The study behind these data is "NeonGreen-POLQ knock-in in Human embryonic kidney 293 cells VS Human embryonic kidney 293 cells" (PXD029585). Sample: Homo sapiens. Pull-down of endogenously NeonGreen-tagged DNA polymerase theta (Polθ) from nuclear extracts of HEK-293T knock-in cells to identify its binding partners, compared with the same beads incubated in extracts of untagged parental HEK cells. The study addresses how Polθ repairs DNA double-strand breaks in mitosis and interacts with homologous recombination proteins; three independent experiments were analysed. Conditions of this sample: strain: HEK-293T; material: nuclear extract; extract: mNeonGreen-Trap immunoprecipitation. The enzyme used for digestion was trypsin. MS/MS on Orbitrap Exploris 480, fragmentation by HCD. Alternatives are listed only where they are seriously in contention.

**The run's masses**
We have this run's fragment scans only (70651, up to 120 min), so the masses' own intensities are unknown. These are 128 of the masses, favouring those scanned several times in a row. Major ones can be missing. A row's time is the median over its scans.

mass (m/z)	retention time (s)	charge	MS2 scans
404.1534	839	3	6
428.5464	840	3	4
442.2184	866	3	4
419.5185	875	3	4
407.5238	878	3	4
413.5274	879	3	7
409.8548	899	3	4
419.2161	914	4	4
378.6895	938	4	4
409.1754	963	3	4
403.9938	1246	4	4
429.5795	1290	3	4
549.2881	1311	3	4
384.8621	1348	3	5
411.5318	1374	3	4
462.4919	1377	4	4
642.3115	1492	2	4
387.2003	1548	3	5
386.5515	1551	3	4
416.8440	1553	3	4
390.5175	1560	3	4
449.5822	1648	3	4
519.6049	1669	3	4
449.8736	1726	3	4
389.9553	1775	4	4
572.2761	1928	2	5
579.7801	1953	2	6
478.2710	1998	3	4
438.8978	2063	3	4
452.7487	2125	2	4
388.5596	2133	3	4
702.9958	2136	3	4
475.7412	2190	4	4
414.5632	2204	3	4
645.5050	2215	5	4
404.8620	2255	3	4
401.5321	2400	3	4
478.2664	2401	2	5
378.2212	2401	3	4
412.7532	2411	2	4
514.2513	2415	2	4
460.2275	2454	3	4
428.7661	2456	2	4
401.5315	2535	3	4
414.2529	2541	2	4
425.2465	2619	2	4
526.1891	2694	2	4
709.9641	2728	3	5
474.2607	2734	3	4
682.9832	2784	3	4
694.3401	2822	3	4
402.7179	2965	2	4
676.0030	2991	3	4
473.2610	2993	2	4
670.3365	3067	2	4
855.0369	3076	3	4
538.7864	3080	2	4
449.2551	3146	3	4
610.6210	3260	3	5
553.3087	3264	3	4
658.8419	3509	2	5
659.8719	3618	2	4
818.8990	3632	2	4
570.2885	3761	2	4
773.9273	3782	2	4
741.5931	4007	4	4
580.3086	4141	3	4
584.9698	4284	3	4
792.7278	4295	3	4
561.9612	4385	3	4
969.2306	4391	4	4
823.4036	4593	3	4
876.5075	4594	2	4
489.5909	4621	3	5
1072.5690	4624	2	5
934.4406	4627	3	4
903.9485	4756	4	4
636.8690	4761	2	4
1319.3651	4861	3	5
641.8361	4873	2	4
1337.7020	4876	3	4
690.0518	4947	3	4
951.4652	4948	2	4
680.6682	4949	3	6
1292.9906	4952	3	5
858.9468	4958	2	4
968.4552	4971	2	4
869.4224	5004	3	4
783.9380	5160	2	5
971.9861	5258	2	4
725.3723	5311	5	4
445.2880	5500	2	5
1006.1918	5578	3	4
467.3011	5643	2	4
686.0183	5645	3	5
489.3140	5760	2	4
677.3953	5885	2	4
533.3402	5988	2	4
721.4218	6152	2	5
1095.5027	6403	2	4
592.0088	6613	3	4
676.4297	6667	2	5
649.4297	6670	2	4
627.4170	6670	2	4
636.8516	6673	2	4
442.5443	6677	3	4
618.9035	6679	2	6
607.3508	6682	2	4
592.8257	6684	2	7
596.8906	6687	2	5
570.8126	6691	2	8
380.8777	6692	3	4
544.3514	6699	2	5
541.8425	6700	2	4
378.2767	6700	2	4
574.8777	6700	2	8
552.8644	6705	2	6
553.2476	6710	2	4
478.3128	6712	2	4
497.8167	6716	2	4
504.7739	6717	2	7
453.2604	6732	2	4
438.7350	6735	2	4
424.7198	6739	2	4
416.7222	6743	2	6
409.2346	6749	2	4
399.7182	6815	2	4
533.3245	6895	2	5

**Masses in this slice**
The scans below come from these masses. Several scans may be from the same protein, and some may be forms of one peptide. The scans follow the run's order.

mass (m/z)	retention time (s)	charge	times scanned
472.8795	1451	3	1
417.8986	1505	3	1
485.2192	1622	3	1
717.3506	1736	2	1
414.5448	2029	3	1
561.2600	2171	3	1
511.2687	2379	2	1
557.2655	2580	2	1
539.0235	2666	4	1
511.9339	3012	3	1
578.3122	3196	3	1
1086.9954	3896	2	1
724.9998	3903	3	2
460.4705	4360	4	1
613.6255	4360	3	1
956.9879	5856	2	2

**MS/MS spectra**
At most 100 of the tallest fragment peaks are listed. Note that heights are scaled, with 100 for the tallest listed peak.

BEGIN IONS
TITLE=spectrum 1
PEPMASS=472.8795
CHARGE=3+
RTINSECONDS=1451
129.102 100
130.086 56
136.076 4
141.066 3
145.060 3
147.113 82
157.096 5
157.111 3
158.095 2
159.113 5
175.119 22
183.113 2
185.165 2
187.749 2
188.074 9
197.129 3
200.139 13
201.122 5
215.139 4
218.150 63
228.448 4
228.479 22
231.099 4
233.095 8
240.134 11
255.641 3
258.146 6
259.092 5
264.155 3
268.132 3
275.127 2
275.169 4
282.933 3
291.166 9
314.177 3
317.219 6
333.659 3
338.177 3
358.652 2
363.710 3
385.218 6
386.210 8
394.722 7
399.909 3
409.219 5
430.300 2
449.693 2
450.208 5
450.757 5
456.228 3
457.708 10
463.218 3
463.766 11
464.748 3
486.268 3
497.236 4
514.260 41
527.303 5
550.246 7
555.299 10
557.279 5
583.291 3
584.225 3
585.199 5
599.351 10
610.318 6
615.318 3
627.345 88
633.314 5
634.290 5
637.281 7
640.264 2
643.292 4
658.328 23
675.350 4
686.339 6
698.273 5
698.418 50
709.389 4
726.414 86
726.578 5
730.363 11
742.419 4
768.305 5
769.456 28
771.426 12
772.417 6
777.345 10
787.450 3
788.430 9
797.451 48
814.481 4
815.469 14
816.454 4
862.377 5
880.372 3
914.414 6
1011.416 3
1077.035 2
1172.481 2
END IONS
Plausible peptides:
1. MEELHNQEMQK (99%)
Source protein: Splicing factor, proline- and glutamine-rich (SFPQ, P23246)
What each peak is:
mz,ion
147.113,y1
275.169,y2
268.132,y4^2
777.345,y6
914.414,y7
457.708,y7^2
514.260,y8^2
643.292,y10^2
640.264,b5
1011.416,b8
129.102,y1-H2O
130.086,y1-NH3
258.146,y2-NH3
634.290,y10-H2O^2
233.095,a2

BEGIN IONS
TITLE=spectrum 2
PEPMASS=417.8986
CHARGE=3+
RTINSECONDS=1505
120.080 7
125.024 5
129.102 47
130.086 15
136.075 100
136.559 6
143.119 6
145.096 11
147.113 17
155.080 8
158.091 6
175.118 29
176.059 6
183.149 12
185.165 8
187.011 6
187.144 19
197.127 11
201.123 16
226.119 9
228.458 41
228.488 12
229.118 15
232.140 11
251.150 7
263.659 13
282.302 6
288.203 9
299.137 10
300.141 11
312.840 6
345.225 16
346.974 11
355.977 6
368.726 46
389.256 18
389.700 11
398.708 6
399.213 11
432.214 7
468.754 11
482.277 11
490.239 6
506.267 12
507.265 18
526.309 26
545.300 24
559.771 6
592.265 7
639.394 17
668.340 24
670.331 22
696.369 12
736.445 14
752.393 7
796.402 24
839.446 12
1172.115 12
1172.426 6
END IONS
Plausible peptides:
1. KDLVQGEHLGR (99%)
Source protein: Tyrosine-protein kinase JAK1 (JAK1, P23458)
What each peak is:
mz,ion
175.118,y1
232.140,y2
345.225,y3
482.277,y4
668.340,y6
796.402,y7
398.708,y7^2
158.091,y1-NH3
389.700,y7-H2O^2
226.119,b2-H2O
752.393,b7-H2O

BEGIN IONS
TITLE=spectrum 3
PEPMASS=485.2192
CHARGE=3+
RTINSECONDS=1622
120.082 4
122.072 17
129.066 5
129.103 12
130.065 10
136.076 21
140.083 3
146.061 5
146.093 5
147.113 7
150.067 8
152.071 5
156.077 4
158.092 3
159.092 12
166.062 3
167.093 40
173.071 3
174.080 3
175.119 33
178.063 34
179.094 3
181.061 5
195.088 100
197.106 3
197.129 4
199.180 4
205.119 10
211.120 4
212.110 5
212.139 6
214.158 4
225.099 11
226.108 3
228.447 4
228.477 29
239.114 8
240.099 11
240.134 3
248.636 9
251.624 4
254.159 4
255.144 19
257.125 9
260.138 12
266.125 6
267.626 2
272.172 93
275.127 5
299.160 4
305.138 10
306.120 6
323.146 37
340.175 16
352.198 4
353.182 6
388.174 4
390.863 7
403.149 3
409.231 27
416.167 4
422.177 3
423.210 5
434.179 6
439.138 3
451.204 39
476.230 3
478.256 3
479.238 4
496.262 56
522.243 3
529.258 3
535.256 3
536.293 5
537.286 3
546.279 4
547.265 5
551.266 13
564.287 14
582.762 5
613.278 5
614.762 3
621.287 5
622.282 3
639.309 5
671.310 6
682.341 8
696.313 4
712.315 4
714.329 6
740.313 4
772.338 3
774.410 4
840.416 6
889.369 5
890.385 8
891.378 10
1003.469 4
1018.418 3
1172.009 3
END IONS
Plausible peptides:
1. QQGHPNMGGPM(ox)QR (30%)
Source protein: Single-stranded DNA-binding protein 2 (SSBP2, P81877), if the peptide is right
What each peak is:
mz,ion
175.119,y1
547.265,y4
257.125,b2
451.204,b4
226.108,b4^2
158.092,y1-NH3
529.258,y4-H2O
239.114,b2-H2O
240.099,b2-NH3
434.179,b4-NH3
388.174,b7-H2O^2
889.369,b9-H2O
423.210,a4

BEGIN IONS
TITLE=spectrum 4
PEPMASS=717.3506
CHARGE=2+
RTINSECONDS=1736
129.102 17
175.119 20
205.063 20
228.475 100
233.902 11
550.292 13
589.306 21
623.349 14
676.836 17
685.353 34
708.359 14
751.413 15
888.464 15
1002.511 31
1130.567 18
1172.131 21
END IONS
Plausible peptides:
1. GM(ox)VQNHQFSTLR (99%)
Source protein: A-kinase anchor protein 17A (AKAP17A, Q02040)
What each peak is:
mz,ion
175.119,y1
623.349,y5
751.413,y6
888.464,y7
1002.511,y8
1130.567,y9
205.063,b2
685.353,p-CH4SO^2

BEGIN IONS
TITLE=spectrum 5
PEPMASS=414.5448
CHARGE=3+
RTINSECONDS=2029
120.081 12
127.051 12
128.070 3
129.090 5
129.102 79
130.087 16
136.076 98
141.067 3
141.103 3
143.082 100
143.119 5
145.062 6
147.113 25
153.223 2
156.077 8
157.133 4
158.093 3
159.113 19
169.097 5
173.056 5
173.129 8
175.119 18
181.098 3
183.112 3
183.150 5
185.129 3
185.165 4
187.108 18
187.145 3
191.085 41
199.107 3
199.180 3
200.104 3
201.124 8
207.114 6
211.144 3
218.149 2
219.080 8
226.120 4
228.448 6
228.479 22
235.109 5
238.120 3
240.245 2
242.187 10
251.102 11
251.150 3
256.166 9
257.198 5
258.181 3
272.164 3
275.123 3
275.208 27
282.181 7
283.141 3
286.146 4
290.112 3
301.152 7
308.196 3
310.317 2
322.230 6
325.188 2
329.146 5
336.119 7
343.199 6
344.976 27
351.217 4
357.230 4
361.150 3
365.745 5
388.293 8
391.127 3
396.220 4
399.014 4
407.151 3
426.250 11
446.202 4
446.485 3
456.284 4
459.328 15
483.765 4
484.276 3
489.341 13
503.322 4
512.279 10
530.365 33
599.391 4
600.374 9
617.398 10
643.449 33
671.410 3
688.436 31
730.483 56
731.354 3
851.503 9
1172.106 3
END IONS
Plausible peptides:
1. SMGDYAQTLKK (99%)
Source protein: Transmembrane protein 209 (TMEM209, Q96SK2)
What each peak is:
mz,ion
147.113,y1
275.208,y2
388.293,y3
489.341,y4
617.398,y5
688.436,y6
851.503,y7
426.250,y7^2
483.765,y8^2
512.279,y9^2
219.080,b2
391.127,b4
129.102,y1-H2O
130.087,y1-NH3
257.198,y2-H2O
258.181,y2-NH3
599.391,y5-H2O
600.374,y5-NH3
671.410,y6-NH3
191.085,a2
283.141,internal AQT-H2O
301.152,internal AQT
325.188,internal QTL-H2O
336.119,internal GDY
343.199,internal QTL
136.076,Imm-Y

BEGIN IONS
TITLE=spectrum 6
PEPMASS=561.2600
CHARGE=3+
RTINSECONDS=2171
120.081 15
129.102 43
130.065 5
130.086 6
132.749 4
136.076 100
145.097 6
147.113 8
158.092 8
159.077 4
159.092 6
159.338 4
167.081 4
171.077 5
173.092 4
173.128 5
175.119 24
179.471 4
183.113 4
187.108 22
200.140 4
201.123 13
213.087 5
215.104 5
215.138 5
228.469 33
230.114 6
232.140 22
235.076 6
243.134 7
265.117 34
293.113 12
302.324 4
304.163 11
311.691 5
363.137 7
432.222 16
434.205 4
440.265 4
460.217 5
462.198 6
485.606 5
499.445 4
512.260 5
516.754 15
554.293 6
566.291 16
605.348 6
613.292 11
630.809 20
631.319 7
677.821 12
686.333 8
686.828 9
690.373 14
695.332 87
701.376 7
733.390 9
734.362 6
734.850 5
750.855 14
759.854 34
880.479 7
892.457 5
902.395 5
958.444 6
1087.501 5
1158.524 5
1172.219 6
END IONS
Plausible peptides:
1. YEEEVLSREDAEGR (99%)
Source protein: Neurofilament light polypeptide (NEFL, P07196)
What each peak is:
mz,ion
175.119,y1
232.140,y2
432.222,y4
460.217,y8^2
516.754,y9^2
566.291,y10^2
630.809,y11^2
695.332,y12^2
759.854,y13^2
293.113,b2
158.092,y1-NH3
902.395,y8-NH3
686.333,y12-H2O^2
686.828,y12-NH3^2
750.855,y13-H2O^2
265.117,a2
173.128,internal LS-CO
183.113,internal LS-H2O
201.123,internal LS
136.076,Imm-Y

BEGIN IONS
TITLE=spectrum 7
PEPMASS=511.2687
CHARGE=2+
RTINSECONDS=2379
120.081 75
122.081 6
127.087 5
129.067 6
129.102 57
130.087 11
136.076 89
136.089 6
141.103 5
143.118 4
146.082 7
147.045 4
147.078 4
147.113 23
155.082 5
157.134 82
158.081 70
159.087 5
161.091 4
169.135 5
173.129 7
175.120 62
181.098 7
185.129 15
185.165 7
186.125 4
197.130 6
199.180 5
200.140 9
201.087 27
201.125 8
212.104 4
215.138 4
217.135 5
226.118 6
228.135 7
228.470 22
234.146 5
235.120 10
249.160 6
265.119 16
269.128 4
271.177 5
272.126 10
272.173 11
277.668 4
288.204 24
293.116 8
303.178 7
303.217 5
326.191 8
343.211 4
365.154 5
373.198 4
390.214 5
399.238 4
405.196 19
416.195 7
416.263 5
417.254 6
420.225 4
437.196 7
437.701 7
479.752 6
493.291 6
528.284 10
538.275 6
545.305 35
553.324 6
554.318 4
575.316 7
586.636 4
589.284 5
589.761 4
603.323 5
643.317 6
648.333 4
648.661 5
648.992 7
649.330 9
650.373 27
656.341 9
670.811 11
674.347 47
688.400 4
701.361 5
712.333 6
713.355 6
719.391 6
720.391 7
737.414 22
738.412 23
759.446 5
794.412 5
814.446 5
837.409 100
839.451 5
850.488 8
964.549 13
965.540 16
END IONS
Plausible peptides:
1. ALYEQEIR (85%)
Source protein: Neurofilament light polypeptide (NEFL, P07196)
What each peak is:
mz,ion
175.120,y1
288.204,y2
545.305,y4
674.347,y5
837.409,y6
185.129,b2
271.177,y2-NH3
399.238,y3-H2O
528.284,y4-NH3
656.341,y5-H2O
157.134,a2
136.076,Imm-Y

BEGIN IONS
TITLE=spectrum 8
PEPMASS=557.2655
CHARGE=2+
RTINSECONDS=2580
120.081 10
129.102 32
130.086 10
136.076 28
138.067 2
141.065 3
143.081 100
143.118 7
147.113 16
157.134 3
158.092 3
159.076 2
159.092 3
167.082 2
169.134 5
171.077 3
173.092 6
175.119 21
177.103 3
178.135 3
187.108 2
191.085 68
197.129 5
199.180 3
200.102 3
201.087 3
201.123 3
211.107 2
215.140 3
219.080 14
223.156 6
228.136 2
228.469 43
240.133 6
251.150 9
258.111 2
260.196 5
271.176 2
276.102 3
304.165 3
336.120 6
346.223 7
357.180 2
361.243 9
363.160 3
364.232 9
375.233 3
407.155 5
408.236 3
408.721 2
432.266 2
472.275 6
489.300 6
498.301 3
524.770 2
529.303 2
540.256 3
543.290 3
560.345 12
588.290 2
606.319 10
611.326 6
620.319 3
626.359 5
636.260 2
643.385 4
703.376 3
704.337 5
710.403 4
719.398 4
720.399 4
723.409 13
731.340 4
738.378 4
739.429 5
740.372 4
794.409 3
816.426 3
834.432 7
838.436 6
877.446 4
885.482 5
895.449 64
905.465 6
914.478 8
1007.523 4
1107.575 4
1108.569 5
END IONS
Against scan 5, the neutral mass is about 128.10 Da lighter. The peaks in common include that scan's b2 and y1. Moved by the same mass: that scan's y3 to 260.196 (y2 here), y4 to 361.243 (y3 here), y5 to 489.300 (y4 here), y6 to 560.345 (y5 here), y7 to 723.409 (y6 here).
Plausible peptides:
1. SMGDYAQTLK (99%)
Source protein: Transmembrane protein 209 (TMEM209, Q96SK2)
What each peak is:
mz,ion
147.113,y1
260.196,y2
361.243,y3
489.300,y4
560.345,y5
723.409,y6
838.436,y7
895.449,y8
219.080,b2
276.102,b3
129.102,y1-H2O
130.086,y1-NH3
472.275,y4-NH3
877.446,y8-H2O
191.085,a2
336.120,internal GDY
407.155,internal GDYA
136.076,Imm-Y
Likely interfering peptide: HLLPVTTADLSSKER (3+), giving y1 175.119, b2 251.150, b3 364.232, y5 606.319, y7 834.432, y8 905.465

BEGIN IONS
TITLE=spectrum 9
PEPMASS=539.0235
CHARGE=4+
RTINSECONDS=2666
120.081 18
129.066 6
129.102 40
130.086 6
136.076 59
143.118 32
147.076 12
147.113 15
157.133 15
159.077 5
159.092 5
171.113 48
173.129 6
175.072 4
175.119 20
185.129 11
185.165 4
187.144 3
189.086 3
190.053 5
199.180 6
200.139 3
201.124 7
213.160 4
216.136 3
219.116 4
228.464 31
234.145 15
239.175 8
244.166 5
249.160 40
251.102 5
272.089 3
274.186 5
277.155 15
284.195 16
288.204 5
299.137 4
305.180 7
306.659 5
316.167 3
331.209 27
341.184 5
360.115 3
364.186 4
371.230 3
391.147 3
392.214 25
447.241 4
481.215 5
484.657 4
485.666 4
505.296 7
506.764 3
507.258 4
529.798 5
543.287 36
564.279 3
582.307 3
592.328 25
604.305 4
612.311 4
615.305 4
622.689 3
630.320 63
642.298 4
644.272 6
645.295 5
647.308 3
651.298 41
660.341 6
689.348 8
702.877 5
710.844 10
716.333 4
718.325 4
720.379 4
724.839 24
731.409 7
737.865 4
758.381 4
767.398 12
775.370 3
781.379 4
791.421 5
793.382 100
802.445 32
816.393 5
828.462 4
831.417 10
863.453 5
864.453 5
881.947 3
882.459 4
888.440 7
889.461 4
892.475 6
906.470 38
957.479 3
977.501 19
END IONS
Plausible peptides:
1. SSDTTKESRPPDFISISASK (99%)
Source protein: HMG box transcription factor BBX (BBX, Q8WY36)
What each peak is:
mz,ion
147.113,y1
234.145,y2
305.180,y3
392.214,y4
505.296,y5
592.328,y6
702.877,y13^2
767.398,y14^2
660.341,y18^3
689.348,y19^3
175.072,b2
391.147,b4
651.298,b12^2
724.839,b13^2
781.379,b14^2
129.102,y1-H2O
130.086,y1-NH3
216.136,y2-H2O
758.381,y14-H2O^2
272.089,b3-H2O
642.298,b12-H2O^2
716.333,b13-NH3^2
816.393,b15-NH3^2
147.076,a2
120.081,Imm-F
Likely interfering peptide: VAIYSPDGVR (2+), giving b2 171.113, y1 175.119, y2 274.186, b3 284.195, y3 331.209, y5 543.287, y6 630.320, y7 793.382, y8 906.470, y9 977.501

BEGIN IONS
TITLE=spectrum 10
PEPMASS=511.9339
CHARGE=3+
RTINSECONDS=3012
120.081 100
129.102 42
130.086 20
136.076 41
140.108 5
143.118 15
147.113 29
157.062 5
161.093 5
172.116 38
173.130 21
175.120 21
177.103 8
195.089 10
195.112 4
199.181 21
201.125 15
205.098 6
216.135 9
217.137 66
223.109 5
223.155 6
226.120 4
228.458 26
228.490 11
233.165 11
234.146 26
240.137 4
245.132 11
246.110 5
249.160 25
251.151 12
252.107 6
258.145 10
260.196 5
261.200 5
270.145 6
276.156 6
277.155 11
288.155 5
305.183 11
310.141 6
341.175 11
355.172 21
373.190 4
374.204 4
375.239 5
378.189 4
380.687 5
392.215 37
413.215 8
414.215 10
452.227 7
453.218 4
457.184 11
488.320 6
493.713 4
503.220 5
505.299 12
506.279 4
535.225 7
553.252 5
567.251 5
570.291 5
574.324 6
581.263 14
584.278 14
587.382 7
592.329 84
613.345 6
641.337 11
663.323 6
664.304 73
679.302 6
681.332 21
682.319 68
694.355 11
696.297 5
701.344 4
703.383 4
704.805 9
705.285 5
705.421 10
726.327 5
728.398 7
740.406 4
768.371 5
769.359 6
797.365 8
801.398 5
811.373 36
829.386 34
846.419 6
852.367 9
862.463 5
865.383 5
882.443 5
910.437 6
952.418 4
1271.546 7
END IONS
Against scan 9, the neutral mass is about 619.29 Da lighter. Recurring here: that scan's y1, y2, y3, y4, y5 and y6.
Plausible peptides:
1. ESRPPDFISISASK (99%)
Source protein: HMG box transcription factor BBX (BBX, Q8WY36)
What each peak is:
mz,ion
147.113,y1
234.146,y2
305.183,y3
392.215,y4
505.299,y5
592.329,y6
705.421,y7
373.190,b3
682.319,b6
829.386,b7
694.355,b13^2
129.102,y1-H2O
130.086,y1-NH3
216.135,y2-H2O
288.155,y3-NH3
374.204,y4-H2O
574.324,y6-H2O
355.172,b3-H2O
452.227,b4-H2O
453.218,b4-NH3
664.304,b6-H2O
811.373,b7-H2O
173.130,internal IS-CO
195.112,internal PP
201.125,internal IS
246.110,internal SAS
310.141,internal PPD
570.291,internal PPDFI
120.081,Imm-F

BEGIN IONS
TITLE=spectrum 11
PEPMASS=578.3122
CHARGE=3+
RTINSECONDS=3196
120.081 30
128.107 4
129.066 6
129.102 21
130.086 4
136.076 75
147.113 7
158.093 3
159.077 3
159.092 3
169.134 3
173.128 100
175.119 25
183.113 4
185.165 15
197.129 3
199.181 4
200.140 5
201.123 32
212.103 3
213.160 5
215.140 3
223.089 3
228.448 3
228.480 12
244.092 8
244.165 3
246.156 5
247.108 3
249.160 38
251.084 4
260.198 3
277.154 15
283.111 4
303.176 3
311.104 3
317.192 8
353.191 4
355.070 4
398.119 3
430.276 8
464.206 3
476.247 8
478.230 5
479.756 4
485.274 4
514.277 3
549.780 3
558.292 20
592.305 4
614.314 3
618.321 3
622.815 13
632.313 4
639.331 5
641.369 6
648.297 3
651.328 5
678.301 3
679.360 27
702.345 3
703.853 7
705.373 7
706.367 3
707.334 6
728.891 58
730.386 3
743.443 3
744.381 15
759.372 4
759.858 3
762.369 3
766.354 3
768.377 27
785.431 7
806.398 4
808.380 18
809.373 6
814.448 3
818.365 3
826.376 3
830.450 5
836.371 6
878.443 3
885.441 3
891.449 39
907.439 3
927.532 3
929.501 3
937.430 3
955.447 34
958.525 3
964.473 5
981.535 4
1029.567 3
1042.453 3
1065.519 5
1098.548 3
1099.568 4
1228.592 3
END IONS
Plausible peptides:
1. YIVIEPTRIGDETAR (99%)
Source protein: Transmembrane protein 11, mitochondrial (TMEM11, P17152)
What each peak is:
mz,ion
175.119,y1
246.156,y2
476.247,y4
648.297,y6
558.292,y10^2
622.815,y11^2
679.360,y12^2
728.891,y13^2
785.431,y14^2
277.154,b2
158.093,y1-NH3
1098.548,y10-NH3
549.780,y10-NH3^2
249.160,a2
136.076,Imm-Y

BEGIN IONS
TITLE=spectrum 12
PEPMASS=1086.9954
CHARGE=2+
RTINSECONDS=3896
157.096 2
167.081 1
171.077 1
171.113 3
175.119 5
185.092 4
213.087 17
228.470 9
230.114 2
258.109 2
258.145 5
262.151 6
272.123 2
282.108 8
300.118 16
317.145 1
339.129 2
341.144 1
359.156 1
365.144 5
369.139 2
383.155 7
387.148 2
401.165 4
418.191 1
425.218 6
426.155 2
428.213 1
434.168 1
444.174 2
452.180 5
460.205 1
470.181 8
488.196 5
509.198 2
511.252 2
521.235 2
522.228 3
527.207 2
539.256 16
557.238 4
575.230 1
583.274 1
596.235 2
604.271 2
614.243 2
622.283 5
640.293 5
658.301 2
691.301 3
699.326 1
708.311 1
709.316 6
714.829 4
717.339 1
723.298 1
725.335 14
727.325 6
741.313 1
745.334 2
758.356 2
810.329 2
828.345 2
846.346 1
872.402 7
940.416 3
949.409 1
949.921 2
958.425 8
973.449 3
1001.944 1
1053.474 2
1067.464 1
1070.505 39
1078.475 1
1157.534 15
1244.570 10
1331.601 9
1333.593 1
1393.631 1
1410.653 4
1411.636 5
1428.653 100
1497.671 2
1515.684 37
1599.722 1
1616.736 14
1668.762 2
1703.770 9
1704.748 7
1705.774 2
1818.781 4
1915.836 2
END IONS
Plausible peptides:
1. LGSPDSTSPSSSPTFWNYSR (99%)
Source protein: Transmembrane protein 209 (TMEM209, Q96SK2)
What each peak is:
mz,ion
175.119,y1
262.151,y2
425.218,y3
539.256,y4
725.335,y5
872.402,y6
973.449,y7
1070.505,y8
1157.534,y9
1244.570,y10
1331.601,y11
1428.653,y12
714.829,y12^2
1515.684,y13
1616.736,y14
1703.770,y15
1818.781,y16
1915.836,y17
958.425,y17^2
1001.944,y18^2
171.113,b2
258.145,b3
658.301,b7
745.334,b8
522.228,y4-NH3
708.311,y5-NH3
1053.474,y8-NH3
1410.653,y12-H2O
1411.636,y12-NH3
1497.671,y13-H2O
1599.722,y14-NH3
949.921,y17-NH3^2
640.293,b7-H2O
727.325,b8-H2O
717.339,a8
1078.475,p-NH3^2
157.096,internal SP-CO
167.081,internal SP-H2O
185.092,internal SP
213.087,internal PD
272.123,internal SPS
282.108,internal SPD-H2O
300.118,internal SPD
359.156,internal SPSS
365.144,internal NYS
387.148,internal SPDS
401.165,internal PDST
488.196,internal PDSTS

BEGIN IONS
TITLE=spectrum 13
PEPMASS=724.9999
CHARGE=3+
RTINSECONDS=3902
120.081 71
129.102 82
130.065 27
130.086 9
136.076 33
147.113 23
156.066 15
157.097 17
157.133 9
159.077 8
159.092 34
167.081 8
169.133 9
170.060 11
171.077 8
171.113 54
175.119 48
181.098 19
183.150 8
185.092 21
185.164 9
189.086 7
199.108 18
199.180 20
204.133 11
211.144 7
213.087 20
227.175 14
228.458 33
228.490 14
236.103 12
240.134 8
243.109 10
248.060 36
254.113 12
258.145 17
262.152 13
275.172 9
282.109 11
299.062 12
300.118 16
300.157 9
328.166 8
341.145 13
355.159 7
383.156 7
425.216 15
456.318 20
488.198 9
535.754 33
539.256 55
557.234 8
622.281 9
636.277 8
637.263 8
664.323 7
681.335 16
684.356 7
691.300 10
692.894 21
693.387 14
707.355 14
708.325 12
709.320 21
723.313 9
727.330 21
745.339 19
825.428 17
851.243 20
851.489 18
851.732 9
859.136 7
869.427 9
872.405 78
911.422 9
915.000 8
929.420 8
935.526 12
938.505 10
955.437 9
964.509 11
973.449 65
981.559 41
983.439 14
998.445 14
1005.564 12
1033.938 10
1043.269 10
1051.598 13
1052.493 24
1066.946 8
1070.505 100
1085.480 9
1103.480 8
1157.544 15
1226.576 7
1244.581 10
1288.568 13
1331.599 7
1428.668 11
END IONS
The same neutral mass as scan 12, in a different charge state and at about the same time. Shared peaks include scan 12's y4, y6, y7, y8, y9, y10, y11 and y12.
Plausible peptides:
1. LGSPDSTSPSSSPTFWNYSR (99%)
Source protein: Transmembrane protein 209 (TMEM209, Q96SK2)
What each peak is:
mz,ion
175.119,y1
262.152,y2
425.216,y3
539.256,y4
872.405,y6
973.449,y7
1070.505,y8
535.754,y8^2
1157.544,y9
1244.581,y10
1331.599,y11
1428.668,y12
171.113,b2
258.145,b3
745.339,b8
929.420,b10
1103.480,b12
955.437,y7-H2O
1052.493,y8-H2O
1226.576,y10-H2O
240.134,b3-H2O
727.330,b8-H2O
911.422,b10-H2O
998.445,b11-H2O
1085.480,b12-H2O
157.097,internal SP-CO
167.081,internal SP-H2O
171.077,internal ST-H2O
181.098,internal PT-H2O
185.092,internal SP
189.086,internal ST
199.108,internal PT
213.087,internal PD
282.109,internal SPD-H2O
300.118,internal SPD
488.198,internal PDSTS
120.081,Imm-F
136.076,Imm-Y
159.092,Imm-W

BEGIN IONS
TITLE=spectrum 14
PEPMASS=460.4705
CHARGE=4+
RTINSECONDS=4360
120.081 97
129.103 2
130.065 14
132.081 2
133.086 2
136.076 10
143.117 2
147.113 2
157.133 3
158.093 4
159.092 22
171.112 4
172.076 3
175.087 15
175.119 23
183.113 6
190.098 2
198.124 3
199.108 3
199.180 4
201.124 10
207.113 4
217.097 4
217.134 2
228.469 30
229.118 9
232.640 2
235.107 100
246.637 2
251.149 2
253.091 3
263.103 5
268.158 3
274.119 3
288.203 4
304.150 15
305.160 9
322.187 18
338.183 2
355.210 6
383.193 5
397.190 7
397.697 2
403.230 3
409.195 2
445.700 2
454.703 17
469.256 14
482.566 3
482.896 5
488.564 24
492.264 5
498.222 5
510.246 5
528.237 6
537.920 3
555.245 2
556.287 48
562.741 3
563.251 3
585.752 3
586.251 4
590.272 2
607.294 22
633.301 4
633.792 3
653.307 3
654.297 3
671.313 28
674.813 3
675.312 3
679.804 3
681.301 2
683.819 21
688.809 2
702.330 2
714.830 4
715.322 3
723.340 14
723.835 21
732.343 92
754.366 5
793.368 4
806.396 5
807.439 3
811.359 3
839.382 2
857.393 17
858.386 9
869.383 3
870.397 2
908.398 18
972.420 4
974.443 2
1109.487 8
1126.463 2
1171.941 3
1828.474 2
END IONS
Plausible peptides:
1. IDFPTRHDWDSFFR (99%)
Source protein: A-kinase anchor protein 17A (AKAP17A, Q02040)
What each peak is:
mz,ion
175.119,y1
322.187,y2
469.256,y3
556.287,y4
671.313,y5
857.393,y6
972.420,y7
1109.487,y8
555.245,y8^2
683.819,y10^2
732.343,y11^2
488.564,y11^3
229.118,b2
158.093,y1-NH3
305.160,y2-NH3
653.307,y5-H2O
839.382,y6-H2O
674.813,y10-H2O^2
723.340,y11-H2O^2
723.835,y11-NH3^2
201.124,a2
171.112,internal PT-CO
199.108,internal PT
207.113,internal SF-CO
217.097,internal SF-H2O
235.107,internal SF
253.091,internal HD
263.103,internal DF
355.210,internal PTR
409.195,internal RHD
492.264,internal PTRH
607.294,internal PTRHD
793.368,internal PTRHDW
120.081,Imm-F
159.092,Imm-W
675.312,y10-H2O^2 iso1

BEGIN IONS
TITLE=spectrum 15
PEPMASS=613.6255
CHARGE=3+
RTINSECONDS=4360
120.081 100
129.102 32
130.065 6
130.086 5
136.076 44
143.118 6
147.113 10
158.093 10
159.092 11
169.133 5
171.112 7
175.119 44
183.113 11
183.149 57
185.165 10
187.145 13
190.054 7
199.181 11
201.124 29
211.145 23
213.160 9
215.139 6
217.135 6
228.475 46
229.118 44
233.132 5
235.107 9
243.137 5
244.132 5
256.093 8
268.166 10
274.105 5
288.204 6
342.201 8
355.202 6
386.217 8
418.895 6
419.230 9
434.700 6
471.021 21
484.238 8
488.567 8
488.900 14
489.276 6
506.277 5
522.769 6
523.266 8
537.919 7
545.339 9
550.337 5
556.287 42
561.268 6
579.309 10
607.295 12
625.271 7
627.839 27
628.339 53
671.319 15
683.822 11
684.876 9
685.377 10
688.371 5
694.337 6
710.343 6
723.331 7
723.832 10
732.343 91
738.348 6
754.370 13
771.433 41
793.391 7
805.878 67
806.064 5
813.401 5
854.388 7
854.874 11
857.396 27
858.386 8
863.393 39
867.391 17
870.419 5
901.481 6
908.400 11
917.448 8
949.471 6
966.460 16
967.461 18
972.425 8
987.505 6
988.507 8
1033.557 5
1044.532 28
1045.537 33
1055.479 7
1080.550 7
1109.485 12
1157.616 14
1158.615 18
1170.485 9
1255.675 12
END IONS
Same neutral mass as scan 14, in a different charge state and at about the same time. The peaks in common include scan 14's y4, y5, y6, y7, y8, y10^2, y11^2 and y11^3.
Plausible peptides:
1. IDFPTRHDWDSFFR (99%)
Source protein: A-kinase anchor protein 17A (AKAP17A, Q02040)
What each peak is:
mz,ion
175.119,y1
556.287,y4
671.319,y5
857.396,y6
972.425,y7
1109.485,y8
683.822,y10^2
732.343,y11^2
488.567,y11^3
805.878,y12^2
863.393,y13^2
229.118,b2
158.093,y1-NH3
723.331,y11-H2O^2
723.832,y11-NH3^2
854.388,y13-H2O^2
854.874,y13-NH3^2
201.124,a2
607.295,internal PTRHD
120.081,Imm-F
159.092,Imm-W

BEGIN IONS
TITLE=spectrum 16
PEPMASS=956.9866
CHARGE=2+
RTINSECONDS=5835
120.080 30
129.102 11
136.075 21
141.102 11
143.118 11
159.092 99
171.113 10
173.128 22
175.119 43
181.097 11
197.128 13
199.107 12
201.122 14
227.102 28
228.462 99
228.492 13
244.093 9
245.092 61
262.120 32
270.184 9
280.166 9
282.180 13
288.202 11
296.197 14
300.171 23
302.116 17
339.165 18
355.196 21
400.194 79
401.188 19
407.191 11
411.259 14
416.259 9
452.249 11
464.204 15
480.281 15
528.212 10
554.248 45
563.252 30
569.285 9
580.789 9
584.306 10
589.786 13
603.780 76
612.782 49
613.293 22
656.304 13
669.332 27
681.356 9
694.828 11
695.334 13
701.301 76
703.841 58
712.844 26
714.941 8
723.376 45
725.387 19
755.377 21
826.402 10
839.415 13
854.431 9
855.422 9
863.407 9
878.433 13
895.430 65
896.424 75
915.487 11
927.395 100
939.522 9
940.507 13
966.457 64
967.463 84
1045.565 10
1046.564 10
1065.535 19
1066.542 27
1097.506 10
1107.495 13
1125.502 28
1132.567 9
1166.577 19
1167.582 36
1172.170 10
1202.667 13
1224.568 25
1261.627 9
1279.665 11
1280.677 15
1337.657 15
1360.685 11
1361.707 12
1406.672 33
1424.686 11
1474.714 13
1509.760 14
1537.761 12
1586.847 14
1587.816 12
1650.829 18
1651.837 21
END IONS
Plausible peptides: no peptide assigned

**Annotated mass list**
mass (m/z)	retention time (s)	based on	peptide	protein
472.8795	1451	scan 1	MEELHNQEMQK	SFPQ
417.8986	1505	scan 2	KDLVQGEHLGR	JAK1
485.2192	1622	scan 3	QQGHPNMGGPM(ox)QR (only a guess)	SSBP2, if the peptide is right
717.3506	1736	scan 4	GM(ox)VQNHQFSTLR	AKAP17A
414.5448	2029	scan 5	SMGDYAQTLKK	TMEM209
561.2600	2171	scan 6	YEEEVLSREDAEGR	NEFL
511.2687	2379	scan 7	ALYEQEIR	NEFL
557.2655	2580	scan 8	SMGDYAQTLK	TMEM209
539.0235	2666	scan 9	SSDTTKESRPPDFISISASK	BBX
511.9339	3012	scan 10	ESRPPDFISISASK	BBX
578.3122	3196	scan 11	YIVIEPTRIGDETAR	TMEM11
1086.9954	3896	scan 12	LGSPDSTSPSSSPTFWNYSR	TMEM209
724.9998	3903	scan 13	LGSPDSTSPSSSPTFWNYSR	TMEM209
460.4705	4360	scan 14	IDFPTRHDWDSFFR	AKAP17A
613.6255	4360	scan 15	IDFPTRHDWDSFFR	AKAP17A
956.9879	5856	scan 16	unknown	-

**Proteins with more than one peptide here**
- Scans 4, 14 and 15: 2 peptides of A-kinase anchor protein 17A (AKAP17A, Q02040). These scans cover residues 57-68 and 119-132 of its 695 residues.
- Scans 5, 8, 12 and 13: 3 peptides of Transmembrane protein 209 (TMEM209, Q96SK2). These scans cover residues 258-288 of its 561 residues.
- Scans 6 and 7: 2 peptides of Neurofilament light polypeptide (NEFL, P07196). These scans cover residues 137-144 and 178-191 of its 543 residues.
- Scans 9 and 10: 2 peptides of HMG box transcription factor BBX (BBX, Q8WY36). These scans cover residues 543-562 of its 941 residues.